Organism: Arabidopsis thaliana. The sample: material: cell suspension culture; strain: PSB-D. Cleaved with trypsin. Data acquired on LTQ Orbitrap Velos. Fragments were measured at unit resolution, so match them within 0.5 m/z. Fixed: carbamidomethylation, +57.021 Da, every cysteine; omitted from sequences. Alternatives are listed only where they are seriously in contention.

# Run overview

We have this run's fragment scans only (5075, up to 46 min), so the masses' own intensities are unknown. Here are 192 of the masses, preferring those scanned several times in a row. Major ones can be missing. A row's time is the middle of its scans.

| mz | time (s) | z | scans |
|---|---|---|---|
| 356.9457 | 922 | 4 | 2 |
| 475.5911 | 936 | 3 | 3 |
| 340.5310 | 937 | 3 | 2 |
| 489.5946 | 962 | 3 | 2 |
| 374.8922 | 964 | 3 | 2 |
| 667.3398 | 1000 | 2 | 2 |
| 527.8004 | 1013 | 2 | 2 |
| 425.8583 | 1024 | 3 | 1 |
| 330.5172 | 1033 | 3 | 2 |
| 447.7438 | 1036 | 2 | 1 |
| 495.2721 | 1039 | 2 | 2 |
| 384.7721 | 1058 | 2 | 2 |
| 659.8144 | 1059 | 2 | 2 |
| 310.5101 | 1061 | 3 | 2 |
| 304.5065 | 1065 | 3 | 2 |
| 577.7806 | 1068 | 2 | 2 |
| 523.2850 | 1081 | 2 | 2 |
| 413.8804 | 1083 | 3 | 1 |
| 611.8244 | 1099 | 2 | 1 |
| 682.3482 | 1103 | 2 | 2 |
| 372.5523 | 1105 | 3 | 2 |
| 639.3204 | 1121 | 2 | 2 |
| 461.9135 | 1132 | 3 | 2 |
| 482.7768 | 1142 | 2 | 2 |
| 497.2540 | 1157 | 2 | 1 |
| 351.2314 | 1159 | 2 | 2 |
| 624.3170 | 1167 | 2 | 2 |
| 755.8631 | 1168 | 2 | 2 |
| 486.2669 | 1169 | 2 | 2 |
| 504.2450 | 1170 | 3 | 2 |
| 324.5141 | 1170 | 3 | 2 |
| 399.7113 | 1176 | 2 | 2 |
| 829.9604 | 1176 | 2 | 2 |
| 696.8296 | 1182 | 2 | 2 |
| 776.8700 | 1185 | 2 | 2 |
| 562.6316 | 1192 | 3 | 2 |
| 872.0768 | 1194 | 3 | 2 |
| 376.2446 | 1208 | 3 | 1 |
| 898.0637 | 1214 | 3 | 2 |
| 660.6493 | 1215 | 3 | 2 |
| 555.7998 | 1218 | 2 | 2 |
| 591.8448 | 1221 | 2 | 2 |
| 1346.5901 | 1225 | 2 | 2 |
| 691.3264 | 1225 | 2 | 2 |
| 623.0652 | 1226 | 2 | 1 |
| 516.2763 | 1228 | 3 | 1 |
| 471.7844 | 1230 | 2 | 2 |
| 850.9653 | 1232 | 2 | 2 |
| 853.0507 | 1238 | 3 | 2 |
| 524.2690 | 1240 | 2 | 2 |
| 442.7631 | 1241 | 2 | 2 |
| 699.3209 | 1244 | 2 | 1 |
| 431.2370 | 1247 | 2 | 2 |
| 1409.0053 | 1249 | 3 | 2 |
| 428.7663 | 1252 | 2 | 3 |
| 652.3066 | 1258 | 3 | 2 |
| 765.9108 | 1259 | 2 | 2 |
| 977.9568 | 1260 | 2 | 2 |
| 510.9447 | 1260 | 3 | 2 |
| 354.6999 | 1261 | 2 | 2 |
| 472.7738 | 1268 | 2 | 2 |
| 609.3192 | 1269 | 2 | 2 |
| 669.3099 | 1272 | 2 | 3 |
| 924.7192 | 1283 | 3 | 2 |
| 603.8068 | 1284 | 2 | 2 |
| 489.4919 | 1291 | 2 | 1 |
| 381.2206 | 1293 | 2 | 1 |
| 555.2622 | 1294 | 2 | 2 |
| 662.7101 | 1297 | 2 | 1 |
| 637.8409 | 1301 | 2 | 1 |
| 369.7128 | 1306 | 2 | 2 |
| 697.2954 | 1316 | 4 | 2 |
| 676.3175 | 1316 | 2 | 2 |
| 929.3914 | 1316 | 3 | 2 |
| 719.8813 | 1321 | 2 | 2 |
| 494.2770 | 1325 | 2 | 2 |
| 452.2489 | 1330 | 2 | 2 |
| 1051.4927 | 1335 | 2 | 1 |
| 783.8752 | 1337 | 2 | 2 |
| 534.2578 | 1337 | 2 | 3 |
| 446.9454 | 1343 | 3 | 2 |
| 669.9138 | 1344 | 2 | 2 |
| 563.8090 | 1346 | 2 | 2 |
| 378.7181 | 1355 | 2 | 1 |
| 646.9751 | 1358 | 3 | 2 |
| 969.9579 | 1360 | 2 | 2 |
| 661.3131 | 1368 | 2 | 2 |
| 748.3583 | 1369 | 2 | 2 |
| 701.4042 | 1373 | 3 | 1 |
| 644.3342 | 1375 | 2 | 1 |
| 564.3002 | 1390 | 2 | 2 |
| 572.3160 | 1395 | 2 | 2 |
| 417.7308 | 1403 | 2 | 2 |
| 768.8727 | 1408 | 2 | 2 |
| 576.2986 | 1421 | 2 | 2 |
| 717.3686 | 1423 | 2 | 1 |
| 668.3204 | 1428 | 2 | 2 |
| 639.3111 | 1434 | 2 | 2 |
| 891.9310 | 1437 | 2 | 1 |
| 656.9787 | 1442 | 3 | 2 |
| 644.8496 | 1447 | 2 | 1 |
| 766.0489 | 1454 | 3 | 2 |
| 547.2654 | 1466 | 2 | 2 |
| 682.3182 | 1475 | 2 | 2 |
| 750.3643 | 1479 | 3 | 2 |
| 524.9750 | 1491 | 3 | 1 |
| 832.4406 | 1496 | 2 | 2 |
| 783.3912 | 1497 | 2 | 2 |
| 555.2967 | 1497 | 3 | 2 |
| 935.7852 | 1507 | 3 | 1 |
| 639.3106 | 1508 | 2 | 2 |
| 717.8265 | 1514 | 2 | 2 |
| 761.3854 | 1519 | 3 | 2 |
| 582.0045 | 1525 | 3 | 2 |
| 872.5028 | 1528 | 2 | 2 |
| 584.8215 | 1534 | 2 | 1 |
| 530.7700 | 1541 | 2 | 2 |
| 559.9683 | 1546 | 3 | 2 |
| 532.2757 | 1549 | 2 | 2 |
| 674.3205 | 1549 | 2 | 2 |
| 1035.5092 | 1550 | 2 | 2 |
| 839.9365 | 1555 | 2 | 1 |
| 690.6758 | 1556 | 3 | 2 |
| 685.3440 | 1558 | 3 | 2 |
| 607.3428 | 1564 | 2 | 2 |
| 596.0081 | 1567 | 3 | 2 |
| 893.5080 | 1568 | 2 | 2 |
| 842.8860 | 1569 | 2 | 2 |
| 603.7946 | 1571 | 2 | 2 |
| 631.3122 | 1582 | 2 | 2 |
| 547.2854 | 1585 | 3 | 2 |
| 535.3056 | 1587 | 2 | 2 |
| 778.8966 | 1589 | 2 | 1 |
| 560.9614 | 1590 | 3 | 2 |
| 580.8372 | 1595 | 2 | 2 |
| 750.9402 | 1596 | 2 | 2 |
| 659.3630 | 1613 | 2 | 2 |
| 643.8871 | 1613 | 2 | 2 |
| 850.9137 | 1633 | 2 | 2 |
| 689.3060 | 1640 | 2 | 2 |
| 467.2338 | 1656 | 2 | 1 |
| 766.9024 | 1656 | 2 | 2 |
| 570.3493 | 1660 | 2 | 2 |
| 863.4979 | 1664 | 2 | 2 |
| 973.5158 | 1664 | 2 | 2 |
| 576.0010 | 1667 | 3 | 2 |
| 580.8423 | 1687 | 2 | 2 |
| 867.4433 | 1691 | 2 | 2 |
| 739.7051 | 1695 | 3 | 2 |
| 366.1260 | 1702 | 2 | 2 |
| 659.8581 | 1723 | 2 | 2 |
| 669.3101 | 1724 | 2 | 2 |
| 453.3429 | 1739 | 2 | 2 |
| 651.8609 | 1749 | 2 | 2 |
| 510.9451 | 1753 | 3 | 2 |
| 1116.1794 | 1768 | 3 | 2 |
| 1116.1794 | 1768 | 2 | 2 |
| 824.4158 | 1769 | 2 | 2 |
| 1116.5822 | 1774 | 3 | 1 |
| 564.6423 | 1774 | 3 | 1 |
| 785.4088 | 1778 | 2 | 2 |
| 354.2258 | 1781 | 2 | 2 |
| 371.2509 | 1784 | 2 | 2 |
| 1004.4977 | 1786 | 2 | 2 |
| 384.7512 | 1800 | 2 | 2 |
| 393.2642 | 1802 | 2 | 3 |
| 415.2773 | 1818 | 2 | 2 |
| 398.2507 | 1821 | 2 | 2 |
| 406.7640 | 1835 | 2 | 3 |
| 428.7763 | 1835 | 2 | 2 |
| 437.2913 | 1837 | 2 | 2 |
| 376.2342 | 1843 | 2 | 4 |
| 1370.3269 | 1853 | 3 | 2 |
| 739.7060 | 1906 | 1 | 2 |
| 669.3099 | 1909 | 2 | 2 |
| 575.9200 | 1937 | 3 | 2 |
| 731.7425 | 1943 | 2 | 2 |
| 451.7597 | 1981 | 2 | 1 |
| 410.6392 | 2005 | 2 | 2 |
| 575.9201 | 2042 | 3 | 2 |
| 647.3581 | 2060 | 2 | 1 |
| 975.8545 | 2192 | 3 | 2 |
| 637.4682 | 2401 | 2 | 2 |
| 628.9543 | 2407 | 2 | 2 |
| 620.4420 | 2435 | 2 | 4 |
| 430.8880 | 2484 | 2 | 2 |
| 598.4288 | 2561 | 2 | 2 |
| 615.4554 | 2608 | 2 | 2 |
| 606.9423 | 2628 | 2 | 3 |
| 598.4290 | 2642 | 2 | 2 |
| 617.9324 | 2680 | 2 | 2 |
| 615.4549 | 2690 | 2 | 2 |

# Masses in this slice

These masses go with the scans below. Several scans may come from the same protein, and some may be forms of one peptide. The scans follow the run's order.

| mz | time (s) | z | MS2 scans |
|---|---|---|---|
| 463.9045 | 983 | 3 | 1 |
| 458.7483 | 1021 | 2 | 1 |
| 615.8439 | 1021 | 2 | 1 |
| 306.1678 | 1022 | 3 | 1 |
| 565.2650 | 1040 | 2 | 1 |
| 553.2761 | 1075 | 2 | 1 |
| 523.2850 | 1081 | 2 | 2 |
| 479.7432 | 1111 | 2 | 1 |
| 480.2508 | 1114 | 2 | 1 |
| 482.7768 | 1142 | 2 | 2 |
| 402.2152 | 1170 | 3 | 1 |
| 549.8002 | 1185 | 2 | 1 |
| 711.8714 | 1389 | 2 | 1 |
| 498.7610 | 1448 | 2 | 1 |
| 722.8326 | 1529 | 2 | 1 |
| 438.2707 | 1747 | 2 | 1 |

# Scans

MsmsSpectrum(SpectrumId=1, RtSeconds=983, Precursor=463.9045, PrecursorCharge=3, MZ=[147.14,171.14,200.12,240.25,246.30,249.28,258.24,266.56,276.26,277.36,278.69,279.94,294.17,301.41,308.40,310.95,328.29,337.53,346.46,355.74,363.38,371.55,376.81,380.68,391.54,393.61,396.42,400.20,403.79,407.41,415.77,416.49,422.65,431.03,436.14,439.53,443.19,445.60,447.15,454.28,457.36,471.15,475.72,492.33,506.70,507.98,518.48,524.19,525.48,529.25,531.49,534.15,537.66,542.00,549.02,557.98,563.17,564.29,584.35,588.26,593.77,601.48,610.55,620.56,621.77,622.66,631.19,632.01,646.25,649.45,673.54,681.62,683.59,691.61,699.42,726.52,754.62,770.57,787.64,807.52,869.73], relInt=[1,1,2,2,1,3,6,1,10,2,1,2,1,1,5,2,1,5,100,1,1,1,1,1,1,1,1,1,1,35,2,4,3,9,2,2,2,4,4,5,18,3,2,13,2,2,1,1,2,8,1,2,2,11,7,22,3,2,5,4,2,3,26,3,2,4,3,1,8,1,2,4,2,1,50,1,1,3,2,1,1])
Best match: VAHYLDAKSEEK [0.99]
Peak annotations: 346.46 -> y6++, 699.42 -> b6, 407.41 -> y10+++, 610.55 -> y10++, 557.98 -> b10++, 492.33 -> y4, 542.00 -> y9++, 276.26 -> y2, 431.03 -> y11+++, 258.24 -> y2-H2O, 584.35 -> b5, 308.40 -> b3, 770.57 -> b7, 620.56 -> y5

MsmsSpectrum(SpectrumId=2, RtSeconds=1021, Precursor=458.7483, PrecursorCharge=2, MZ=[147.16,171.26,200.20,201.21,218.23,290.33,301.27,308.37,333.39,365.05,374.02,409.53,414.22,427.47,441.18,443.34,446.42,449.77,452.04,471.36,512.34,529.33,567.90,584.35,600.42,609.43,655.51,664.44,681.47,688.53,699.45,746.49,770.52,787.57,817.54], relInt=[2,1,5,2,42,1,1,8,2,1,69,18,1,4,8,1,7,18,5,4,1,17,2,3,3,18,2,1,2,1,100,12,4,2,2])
Compared with scan 1, the neutral mass is about 473.21 Da lighter. Recurring here: scan 1's b3, b5, b6 and b7. Shifted by that mass, divided by the ion's charge: that scan's y10++ to 374.02 (y6++ here).
Best match: VAHYLDAK [0.99]
Peak annotations: 699.45 -> b6, 374.02 -> y6++, 218.23 -> y2, 449.77 -> precursor-H2O++, 609.43 -> y5, 409.53 -> y7++, 746.49 -> y6, 308.37 -> b3, 446.42 -> y4, 200.20 -> y2-H2O, 770.52 -> b7, 471.36 -> b4, 584.35 -> b5, 817.54 -> y7, 681.47 -> b6-H2O

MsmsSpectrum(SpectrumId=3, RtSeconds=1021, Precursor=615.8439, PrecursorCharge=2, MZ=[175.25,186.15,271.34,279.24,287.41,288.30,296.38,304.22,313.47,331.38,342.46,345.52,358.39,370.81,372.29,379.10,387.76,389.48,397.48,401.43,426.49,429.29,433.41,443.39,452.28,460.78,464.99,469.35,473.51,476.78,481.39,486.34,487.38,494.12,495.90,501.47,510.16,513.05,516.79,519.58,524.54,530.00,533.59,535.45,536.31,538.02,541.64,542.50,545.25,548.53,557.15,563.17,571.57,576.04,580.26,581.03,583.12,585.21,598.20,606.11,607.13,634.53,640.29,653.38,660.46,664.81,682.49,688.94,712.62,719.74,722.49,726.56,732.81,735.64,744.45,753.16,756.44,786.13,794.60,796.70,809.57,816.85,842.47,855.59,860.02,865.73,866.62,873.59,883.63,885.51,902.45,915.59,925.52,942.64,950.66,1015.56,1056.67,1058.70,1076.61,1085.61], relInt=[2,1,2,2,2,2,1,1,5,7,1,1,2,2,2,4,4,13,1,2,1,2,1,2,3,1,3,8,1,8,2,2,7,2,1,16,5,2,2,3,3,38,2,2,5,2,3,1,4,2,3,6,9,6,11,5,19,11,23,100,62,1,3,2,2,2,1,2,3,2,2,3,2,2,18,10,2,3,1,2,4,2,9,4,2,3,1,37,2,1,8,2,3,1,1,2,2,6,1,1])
Best match: ATGKEQNITIR [0.99]
Peak annotations: 530.00 -> y9++, 873.59 -> y7, 744.45 -> y6, 501.47 -> y8++, 389.48 -> y3, 580.26 -> y10++, 571.57 -> y10-H2O++, 842.47 -> b8, 469.35 -> b5-H2O, 487.38 -> b5, 1058.70 -> y9, 855.59 -> y7-H2O, 925.52 -> b9-H2O, 726.56 -> y6-H2O, 1056.67 -> b10, 372.29 -> y3-NH3, 358.39 -> b4, 288.30 -> y2

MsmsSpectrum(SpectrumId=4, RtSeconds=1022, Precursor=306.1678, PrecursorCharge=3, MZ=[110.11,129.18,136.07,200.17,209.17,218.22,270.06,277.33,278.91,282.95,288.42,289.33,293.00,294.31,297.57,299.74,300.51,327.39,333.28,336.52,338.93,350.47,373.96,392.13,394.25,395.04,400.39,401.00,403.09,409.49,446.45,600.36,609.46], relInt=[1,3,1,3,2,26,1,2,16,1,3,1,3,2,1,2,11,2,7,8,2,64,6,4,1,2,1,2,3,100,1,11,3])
The same neutral mass as scan 2, at another charge and at about the same time. Recurring here: that scan's y2, y5, y6++ and y7++.
Best match: VAHYLDAK [0.99]
Peak annotations: 409.49 -> y7++, 350.47 -> b6++, 218.22 -> y2, 300.51 -> precursor-H2O+++, 333.28 -> y3, 373.96 -> y6++, 293.00 -> b5++, 200.17 -> y2-H2O, 609.46 -> y5, 129.18 -> y1-H2O

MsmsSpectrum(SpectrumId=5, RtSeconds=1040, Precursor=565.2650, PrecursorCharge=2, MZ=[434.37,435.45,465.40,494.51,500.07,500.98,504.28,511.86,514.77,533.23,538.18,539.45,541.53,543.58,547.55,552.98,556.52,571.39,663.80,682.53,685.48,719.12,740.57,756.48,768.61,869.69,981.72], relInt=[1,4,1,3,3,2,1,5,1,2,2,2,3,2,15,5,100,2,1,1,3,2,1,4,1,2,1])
Best match: EMIANHMQR [0.99]
Peak annotations: 556.52 -> precursor-H2O++, 756.48 -> y6, 435.45 -> y7++, 685.48 -> y5, 434.37 -> y3

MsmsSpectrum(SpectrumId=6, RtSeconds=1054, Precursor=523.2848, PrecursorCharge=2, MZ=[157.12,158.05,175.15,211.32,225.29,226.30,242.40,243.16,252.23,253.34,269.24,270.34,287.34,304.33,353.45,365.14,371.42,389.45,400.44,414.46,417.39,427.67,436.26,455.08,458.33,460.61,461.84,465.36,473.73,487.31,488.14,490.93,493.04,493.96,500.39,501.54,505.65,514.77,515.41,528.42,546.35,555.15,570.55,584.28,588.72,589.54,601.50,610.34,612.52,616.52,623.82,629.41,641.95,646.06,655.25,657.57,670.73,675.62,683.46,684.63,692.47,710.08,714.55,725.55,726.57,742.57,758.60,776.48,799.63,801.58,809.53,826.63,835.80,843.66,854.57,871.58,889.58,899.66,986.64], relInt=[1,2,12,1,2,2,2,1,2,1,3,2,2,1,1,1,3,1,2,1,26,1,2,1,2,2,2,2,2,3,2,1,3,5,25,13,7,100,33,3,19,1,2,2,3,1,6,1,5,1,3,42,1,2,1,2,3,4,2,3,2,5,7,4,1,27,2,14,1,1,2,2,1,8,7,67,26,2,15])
Best match: RLTEEIER [0.99]
Peak annotations: 514.77 -> precursor-H2O++, 871.58 -> b7, 629.41 -> b5, 742.57 -> b6, 417.39 -> y3, 889.58 -> y7, 500.39 -> b4, 546.35 -> y4, 776.48 -> y6, 175.15 -> y1, 843.66 -> a7, 714.55 -> a6, 854.57 -> b7-NH3, 601.50 -> a5, 612.52 -> b5-NH3, 725.55 -> b6-NH3, 528.42 -> y4-H2O, 371.42 -> b3, 287.34 -> y2-NH3, 758.60 -> y6-H2O, 252.23 -> b2-H2O, 726.57 -> b6-NH3 iso1

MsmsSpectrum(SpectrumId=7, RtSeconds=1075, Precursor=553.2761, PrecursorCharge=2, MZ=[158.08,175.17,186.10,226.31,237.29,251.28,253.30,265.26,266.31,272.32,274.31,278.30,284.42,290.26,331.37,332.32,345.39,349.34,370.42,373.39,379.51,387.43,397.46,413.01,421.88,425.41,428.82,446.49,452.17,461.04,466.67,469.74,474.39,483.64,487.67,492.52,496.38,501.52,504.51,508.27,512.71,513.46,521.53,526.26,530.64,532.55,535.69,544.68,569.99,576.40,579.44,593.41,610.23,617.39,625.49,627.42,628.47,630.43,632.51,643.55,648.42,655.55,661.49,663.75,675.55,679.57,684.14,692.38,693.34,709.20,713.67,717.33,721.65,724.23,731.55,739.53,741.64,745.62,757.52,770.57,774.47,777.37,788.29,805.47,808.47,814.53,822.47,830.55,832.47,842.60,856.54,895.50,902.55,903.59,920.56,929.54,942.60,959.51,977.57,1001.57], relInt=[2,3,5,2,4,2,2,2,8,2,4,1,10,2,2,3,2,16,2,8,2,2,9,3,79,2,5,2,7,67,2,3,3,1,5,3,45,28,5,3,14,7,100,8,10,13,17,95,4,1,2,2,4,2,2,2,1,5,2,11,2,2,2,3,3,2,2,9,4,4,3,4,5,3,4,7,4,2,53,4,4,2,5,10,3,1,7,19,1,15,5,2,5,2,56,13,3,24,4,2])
Best match: NAYNM[Oxidation]VLHK [0.99]
Peak annotations: 544.68 -> precursor-H2O++, 461.04 -> y7++, 920.56 -> y7, 757.52 -> y6, 496.38 -> y4, 959.51 -> b8, 349.34 -> b3, 643.55 -> y5, 284.42 -> y2, 805.47 -> b7-NH3, 692.38 -> b6-NH3, 397.46 -> y3, 266.31 -> y2-H2O, 822.47 -> b7, 186.10 -> b2, 610.23 -> b5, 693.34 -> b6-NH3 iso1, 942.60 -> b8-NH3, 332.32 -> b3-NH3, 593.41 -> b5-NH3

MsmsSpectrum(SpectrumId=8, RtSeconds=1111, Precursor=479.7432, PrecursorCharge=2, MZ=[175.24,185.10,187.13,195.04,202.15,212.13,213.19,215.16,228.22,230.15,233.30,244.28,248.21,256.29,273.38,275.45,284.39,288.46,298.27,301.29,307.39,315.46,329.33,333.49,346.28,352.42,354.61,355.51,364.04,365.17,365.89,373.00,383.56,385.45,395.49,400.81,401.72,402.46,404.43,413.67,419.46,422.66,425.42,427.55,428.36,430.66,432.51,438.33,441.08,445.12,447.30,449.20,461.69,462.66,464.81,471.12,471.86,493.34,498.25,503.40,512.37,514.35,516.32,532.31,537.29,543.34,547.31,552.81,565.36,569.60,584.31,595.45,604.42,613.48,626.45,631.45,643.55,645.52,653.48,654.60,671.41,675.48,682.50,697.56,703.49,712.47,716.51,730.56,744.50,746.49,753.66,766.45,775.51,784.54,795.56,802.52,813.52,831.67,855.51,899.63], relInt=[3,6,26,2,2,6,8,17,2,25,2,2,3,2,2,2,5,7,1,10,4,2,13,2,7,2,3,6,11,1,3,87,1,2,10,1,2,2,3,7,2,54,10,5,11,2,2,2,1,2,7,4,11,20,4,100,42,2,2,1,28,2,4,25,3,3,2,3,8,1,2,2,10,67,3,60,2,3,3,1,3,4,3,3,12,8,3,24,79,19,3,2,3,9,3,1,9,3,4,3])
Best match: DVMTSHLR [0.99]
Peak annotations: 471.12 -> precursor-H2O++, 373.00 -> y6++, 744.50 -> y6, 613.48 -> y5, 422.66 -> y7++, 512.37 -> y4, 187.13 -> a2, 215.16 -> b2, 364.04 -> y6-H2O++, 425.42 -> y3, 784.54 -> b7, 346.28 -> b3, 447.30 -> b4, 516.32 -> b5-H2O, 671.41 -> b6, 175.24 -> y1, 595.45 -> y5-H2O

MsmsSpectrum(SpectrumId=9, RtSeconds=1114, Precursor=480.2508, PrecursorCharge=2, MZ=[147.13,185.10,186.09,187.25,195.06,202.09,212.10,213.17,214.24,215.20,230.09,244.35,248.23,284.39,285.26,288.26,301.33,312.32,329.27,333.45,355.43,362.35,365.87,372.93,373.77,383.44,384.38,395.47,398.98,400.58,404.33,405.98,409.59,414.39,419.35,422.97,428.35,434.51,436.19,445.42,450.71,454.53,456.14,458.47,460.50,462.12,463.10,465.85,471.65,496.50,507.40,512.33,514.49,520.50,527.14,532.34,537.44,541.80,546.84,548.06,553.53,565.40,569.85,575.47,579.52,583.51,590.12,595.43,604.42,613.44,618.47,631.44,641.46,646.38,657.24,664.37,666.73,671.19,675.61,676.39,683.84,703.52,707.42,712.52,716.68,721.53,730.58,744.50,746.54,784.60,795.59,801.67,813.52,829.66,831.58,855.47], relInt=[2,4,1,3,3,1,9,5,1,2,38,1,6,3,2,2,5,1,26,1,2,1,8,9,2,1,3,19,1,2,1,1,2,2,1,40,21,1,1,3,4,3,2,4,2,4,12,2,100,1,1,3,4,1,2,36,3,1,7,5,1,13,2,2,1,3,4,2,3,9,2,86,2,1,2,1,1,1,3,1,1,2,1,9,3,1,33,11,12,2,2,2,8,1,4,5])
Best match: DNVVHFTK [0.99]
Peak annotations: 471.65 -> precursor-H2O++, 631.44 -> y5, 422.97 -> y7++, 230.09 -> b2, 532.34 -> y4, 730.58 -> y6, 329.27 -> b3, 428.35 -> b4, 395.47 -> y3, 565.40 -> b5, 712.52 -> b6 or y6-H2O, 212.10 -> b2-H2O, 613.44 -> y5-H2O, 813.52 -> b7, 365.87 -> y6++, 248.23 -> y2, 301.33 -> a3, 514.49 -> y4-H2O, 537.44 -> a5, 795.59 -> b7-H2O

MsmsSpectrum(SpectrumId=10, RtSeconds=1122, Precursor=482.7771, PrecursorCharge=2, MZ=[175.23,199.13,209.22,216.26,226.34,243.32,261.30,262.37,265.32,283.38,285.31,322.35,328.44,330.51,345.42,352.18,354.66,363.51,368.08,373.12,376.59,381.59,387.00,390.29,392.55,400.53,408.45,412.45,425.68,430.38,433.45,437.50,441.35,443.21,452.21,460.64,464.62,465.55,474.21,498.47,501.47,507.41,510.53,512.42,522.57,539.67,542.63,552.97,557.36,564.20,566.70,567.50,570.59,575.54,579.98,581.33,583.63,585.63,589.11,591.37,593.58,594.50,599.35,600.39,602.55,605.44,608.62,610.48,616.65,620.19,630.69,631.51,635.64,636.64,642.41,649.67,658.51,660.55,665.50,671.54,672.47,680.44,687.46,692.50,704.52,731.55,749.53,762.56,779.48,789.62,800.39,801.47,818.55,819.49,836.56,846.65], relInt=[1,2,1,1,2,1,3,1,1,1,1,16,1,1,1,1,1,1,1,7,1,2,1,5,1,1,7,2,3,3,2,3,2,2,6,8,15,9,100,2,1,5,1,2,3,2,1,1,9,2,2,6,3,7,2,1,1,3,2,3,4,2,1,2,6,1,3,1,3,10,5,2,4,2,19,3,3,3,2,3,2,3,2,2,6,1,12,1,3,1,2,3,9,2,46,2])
Best match: KSELVFNK [0.99]
Peak annotations: 474.21 -> precursor-H2O++, 836.56 -> y7, 749.53 -> y6, 818.55 -> b7, 557.36 -> b5, 408.45 -> y3, 704.52 -> b6, 390.29 -> y3-H2O, 507.41 -> y4, 801.47 -> b7-NH3, 430.38 -> a4, 261.30 -> y2

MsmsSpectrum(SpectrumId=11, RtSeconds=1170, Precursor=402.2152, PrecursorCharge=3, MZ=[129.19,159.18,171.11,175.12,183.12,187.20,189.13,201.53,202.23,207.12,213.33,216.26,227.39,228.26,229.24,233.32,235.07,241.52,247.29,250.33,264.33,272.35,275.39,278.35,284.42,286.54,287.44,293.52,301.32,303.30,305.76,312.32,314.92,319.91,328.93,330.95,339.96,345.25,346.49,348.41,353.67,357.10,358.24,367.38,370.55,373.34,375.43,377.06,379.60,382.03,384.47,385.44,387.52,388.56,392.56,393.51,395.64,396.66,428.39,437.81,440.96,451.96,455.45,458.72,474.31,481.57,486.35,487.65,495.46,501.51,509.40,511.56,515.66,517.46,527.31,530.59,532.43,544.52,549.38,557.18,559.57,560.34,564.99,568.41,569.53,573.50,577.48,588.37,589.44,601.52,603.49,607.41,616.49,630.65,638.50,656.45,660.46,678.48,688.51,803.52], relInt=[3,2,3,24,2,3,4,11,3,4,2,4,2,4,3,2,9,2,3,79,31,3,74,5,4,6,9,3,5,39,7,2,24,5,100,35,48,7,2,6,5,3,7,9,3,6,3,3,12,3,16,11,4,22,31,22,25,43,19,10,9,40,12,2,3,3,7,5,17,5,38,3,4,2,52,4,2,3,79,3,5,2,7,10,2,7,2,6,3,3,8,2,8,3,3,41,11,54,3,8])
Best match: SKDPVEFVQR [0.99]
Peak annotations: 328.93 -> b6++, 549.38 -> y4, 275.39 -> y4++, 678.48 -> y5, 527.31 -> b5, 339.96 -> y5++, 396.66 -> precursor-H2O+++, 656.45 -> b6, 451.96 -> b8++, 303.30 -> y2, 509.40 -> b5-H2O, 264.33 -> b5++, 175.12 -> y1, 428.39 -> b4, 495.46 -> y8++, 660.46 -> y5-H2O, 437.81 -> y7++, 803.52 -> b7, 216.26 -> b2

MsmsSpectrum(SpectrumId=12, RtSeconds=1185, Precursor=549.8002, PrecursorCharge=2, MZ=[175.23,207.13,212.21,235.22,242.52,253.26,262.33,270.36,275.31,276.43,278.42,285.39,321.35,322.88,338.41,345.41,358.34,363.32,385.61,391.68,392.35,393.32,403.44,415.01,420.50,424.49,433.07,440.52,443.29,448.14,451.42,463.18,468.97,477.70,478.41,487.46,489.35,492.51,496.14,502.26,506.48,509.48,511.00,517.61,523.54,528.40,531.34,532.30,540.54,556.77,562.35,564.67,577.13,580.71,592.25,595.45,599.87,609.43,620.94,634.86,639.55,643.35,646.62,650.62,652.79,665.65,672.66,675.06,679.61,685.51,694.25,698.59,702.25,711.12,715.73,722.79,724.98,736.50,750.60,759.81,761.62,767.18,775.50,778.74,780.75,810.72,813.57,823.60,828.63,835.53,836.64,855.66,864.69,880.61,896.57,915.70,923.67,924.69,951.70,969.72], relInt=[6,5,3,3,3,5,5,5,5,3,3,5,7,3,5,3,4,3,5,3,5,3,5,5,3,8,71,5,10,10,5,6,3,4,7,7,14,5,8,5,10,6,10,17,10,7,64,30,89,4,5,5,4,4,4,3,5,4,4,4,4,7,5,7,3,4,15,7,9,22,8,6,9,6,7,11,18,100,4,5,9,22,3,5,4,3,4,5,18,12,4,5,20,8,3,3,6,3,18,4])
Best match: SFKGEVLYR [0.99]
Peak annotations: 736.50 -> y6, 540.54 -> precursor-H2O++, 433.07 -> y7++, 531.34 -> b5-H2O, 532.30 -> b5-H2O iso1, 864.69 -> y7, 506.48 -> y8++, 761.62 -> b7, 679.61 -> y5, 175.23 -> y1, 338.41 -> y2, 403.44 -> b4-NH3, 451.42 -> y3, 235.22 -> b2, 363.32 -> b3, 420.50 -> b4, 345.41 -> b3-H2O

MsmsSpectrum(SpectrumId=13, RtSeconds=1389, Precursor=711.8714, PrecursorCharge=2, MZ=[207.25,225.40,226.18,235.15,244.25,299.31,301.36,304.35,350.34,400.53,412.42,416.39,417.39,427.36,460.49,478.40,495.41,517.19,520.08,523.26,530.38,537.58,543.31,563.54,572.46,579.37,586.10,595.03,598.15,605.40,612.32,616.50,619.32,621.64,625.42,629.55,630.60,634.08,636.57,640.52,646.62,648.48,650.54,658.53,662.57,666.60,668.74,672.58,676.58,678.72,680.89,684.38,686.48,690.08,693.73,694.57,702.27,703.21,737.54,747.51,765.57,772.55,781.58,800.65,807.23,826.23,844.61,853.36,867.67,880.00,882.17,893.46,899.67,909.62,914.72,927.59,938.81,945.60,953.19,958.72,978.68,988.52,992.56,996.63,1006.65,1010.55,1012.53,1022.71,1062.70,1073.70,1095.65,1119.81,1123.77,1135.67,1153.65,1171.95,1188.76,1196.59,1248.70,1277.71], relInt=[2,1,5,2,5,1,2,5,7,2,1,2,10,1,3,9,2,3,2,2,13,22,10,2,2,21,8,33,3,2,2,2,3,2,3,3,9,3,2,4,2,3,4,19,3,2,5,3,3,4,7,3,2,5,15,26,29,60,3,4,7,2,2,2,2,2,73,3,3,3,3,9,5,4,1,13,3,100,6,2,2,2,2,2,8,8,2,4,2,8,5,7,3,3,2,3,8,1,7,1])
Best match: YADKTWQILER [0.99]
Peak annotations: 945.60 -> y7, 844.61 -> y6, 703.21 -> precursor-H2O++, 595.03 -> y9++, 537.58 -> y8++, 579.37 -> b5, 658.53 -> y5, 927.59 -> y7-H2O, 530.38 -> y4, 417.39 -> y3, 478.40 -> b4, 630.60 -> y10++, 893.46 -> b7, 1006.65 -> b8, 1073.70 -> y8, 1188.76 -> y9, 1119.81 -> b9, 350.34 -> b3, 1248.70 -> b10, 765.57 -> b6, 304.35 -> y2, 640.52 -> y5-H2O, 747.51 -> b6-H2O, 460.49 -> b4-H2O, 235.15 -> b2, 988.52 -> b8-H2O

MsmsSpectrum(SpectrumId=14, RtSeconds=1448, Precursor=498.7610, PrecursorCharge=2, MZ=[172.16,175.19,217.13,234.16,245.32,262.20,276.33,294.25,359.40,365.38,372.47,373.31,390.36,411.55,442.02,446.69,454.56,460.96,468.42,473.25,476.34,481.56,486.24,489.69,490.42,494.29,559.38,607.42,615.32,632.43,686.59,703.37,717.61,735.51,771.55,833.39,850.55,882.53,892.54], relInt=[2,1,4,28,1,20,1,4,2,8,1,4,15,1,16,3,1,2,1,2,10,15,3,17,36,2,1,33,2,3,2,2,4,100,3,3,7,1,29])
Best match: NFQIEAFK [0.99]
Peak annotations: 735.51 -> y6, 607.42 -> y5, 234.16 -> a2, 262.20 -> b2, 489.69 -> precursor-H2O++, 442.02 -> y7++, 390.36 -> b3, 476.34 -> y4-H2O, 365.38 -> y3, 850.55 -> b7, 717.61 -> y6-H2O, 373.31 -> b3-NH3, 294.25 -> y2, 632.43 -> b5, 833.39 -> b7-NH3, 486.24 -> b4-NH3, 703.37 -> b6, 615.32 -> b5-NH3

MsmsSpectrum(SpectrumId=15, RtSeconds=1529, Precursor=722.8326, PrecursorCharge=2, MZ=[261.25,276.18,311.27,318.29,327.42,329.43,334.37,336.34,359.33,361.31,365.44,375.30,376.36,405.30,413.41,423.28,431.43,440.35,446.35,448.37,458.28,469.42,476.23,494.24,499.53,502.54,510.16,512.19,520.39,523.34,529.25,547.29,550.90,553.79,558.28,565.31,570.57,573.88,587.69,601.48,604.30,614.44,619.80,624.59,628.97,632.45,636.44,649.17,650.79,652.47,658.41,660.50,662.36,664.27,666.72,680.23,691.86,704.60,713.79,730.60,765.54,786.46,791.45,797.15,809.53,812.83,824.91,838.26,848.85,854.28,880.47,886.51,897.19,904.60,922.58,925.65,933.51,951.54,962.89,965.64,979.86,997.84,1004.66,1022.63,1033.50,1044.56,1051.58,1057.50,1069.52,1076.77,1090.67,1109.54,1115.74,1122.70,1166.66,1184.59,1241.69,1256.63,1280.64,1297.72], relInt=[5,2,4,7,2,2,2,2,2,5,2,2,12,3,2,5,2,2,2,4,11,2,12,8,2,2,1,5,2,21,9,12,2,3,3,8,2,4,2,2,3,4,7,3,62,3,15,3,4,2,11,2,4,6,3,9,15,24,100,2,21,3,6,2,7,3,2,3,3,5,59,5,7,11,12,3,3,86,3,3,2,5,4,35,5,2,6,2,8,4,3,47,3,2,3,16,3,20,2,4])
Best match: TSFSAADELFDGGK [0.99]
Peak annotations: 713.79 -> precursor-H2O++, 951.54 -> y9, 628.97 -> y12++, 880.47 -> y8, 1109.54 -> y11, 1022.63 -> y10, 765.54 -> y7, 523.34 -> y5, 1256.63 -> y12, 1184.59 -> b11, 636.44 -> y6, 376.36 -> y4, 922.58 -> b9, 547.29 -> b6-H2O, 476.23 -> b5-H2O or y9++, 904.60 -> b9-H2O, 680.23 -> b7, 494.24 -> b5, 1069.52 -> b10, 565.31 -> b6, 318.29 -> b3-H2O, 809.53 -> b8, 791.45 -> b8-H2O, 1051.58 -> b10-H2O, 423.28 -> b4, 261.25 -> y3, 662.36 -> b7-H2O, 1241.69 -> b12, 1166.66 -> b11-H2O, 933.51 -> y9-H2O, 405.30 -> b4-H2O, 336.34 -> b3, 1280.64 -> b13-H2O

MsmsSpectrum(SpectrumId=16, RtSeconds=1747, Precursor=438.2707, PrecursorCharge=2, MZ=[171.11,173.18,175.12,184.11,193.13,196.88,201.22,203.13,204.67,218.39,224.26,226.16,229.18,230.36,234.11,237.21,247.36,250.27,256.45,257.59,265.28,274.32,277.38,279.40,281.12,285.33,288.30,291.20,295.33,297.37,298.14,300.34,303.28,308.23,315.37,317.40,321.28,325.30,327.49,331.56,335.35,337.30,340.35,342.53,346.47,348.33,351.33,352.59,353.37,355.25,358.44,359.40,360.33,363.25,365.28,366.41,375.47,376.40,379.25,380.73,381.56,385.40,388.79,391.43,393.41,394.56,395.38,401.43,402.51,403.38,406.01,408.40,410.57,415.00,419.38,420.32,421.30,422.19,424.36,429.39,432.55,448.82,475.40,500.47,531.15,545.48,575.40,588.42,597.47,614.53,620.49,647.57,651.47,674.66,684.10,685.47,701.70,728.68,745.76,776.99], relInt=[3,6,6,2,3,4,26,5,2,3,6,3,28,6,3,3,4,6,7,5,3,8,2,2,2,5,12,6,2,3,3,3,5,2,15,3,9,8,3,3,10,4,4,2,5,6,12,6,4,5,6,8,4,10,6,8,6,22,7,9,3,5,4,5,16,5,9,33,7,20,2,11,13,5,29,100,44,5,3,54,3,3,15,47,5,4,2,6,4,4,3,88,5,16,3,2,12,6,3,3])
Best match: DLFVLLR [0.50]; or DIFVLLR [0.50]
Leucine and isoleucine cannot be told apart here.
Peak annotations (top candidate): 647.57 -> y5, 429.39 -> precursor-H2O++, 500.47 -> y4, 401.43 -> y3, 229.18 -> b2, 201.22 -> a2, 376.40 -> b3, 475.40 -> b4, 701.70 -> b6, 288.30 -> y2, 402.51 -> y3 iso1, 588.42 -> b5, 348.33 -> a3

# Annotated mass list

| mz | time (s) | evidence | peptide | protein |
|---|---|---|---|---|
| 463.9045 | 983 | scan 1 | VAHYLDAKSEEK | CUL3A |
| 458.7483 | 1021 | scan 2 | VAHYLDAK | CUL3A |
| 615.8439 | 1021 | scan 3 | ATGKEQNITIR | HSP70-9 |
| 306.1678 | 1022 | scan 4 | VAHYLDAK | CUL3A |
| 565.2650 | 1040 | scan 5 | EMIANHMQR | CUL3A |
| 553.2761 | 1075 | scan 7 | NAYNM[Oxidation]VLHK | CUL3A (or a close relative) |
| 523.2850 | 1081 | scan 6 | RLTEEIER | CUL3A |
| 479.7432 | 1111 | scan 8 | DVMTSHLR | CUL3A |
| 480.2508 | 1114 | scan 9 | DNVVHFTK | CUL3A |
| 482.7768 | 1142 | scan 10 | KSELVFNK | At1g80270 |
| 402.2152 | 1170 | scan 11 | SKDPVEFVQR | CUL3A (or a close relative) |
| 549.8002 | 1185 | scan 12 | SFKGEVLYR | At1g80270 |
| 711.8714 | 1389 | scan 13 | YADKTWQILER | CUL3A |
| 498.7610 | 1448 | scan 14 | NFQIEAFK | CUL3A (or a close relative) |
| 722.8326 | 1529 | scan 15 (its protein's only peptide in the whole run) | TSFSAADELFDGGK | hypothetical protein (A0A654ET63) (rests on one peptide) |
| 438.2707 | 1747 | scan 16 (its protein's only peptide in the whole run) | DLFVLLR (I or L uncertain) | ARF13 (or a close relative) (rests on one peptide) |

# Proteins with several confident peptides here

- Scans 1, 2, 4, 5, 6, 7, 8, 9, 11, 13 and 14: 10 peptides of Cullin-3A (CUL3A, Q9ZVH4). These scans cover residues 8-15, 24-34, 55-63, 143-150, 231-250, 258-266, 306-313 and 326-335 of its 732 residues. 3 of the peptides could also come from a close relative.
- Scans 10 and 12: 2 peptides of Pentatricopeptide repeat-containing protein At1g80270, mitochondrial (At1g80270, Q9C977). These scans cover residues 225-233 and 247-254 of its 596 residues.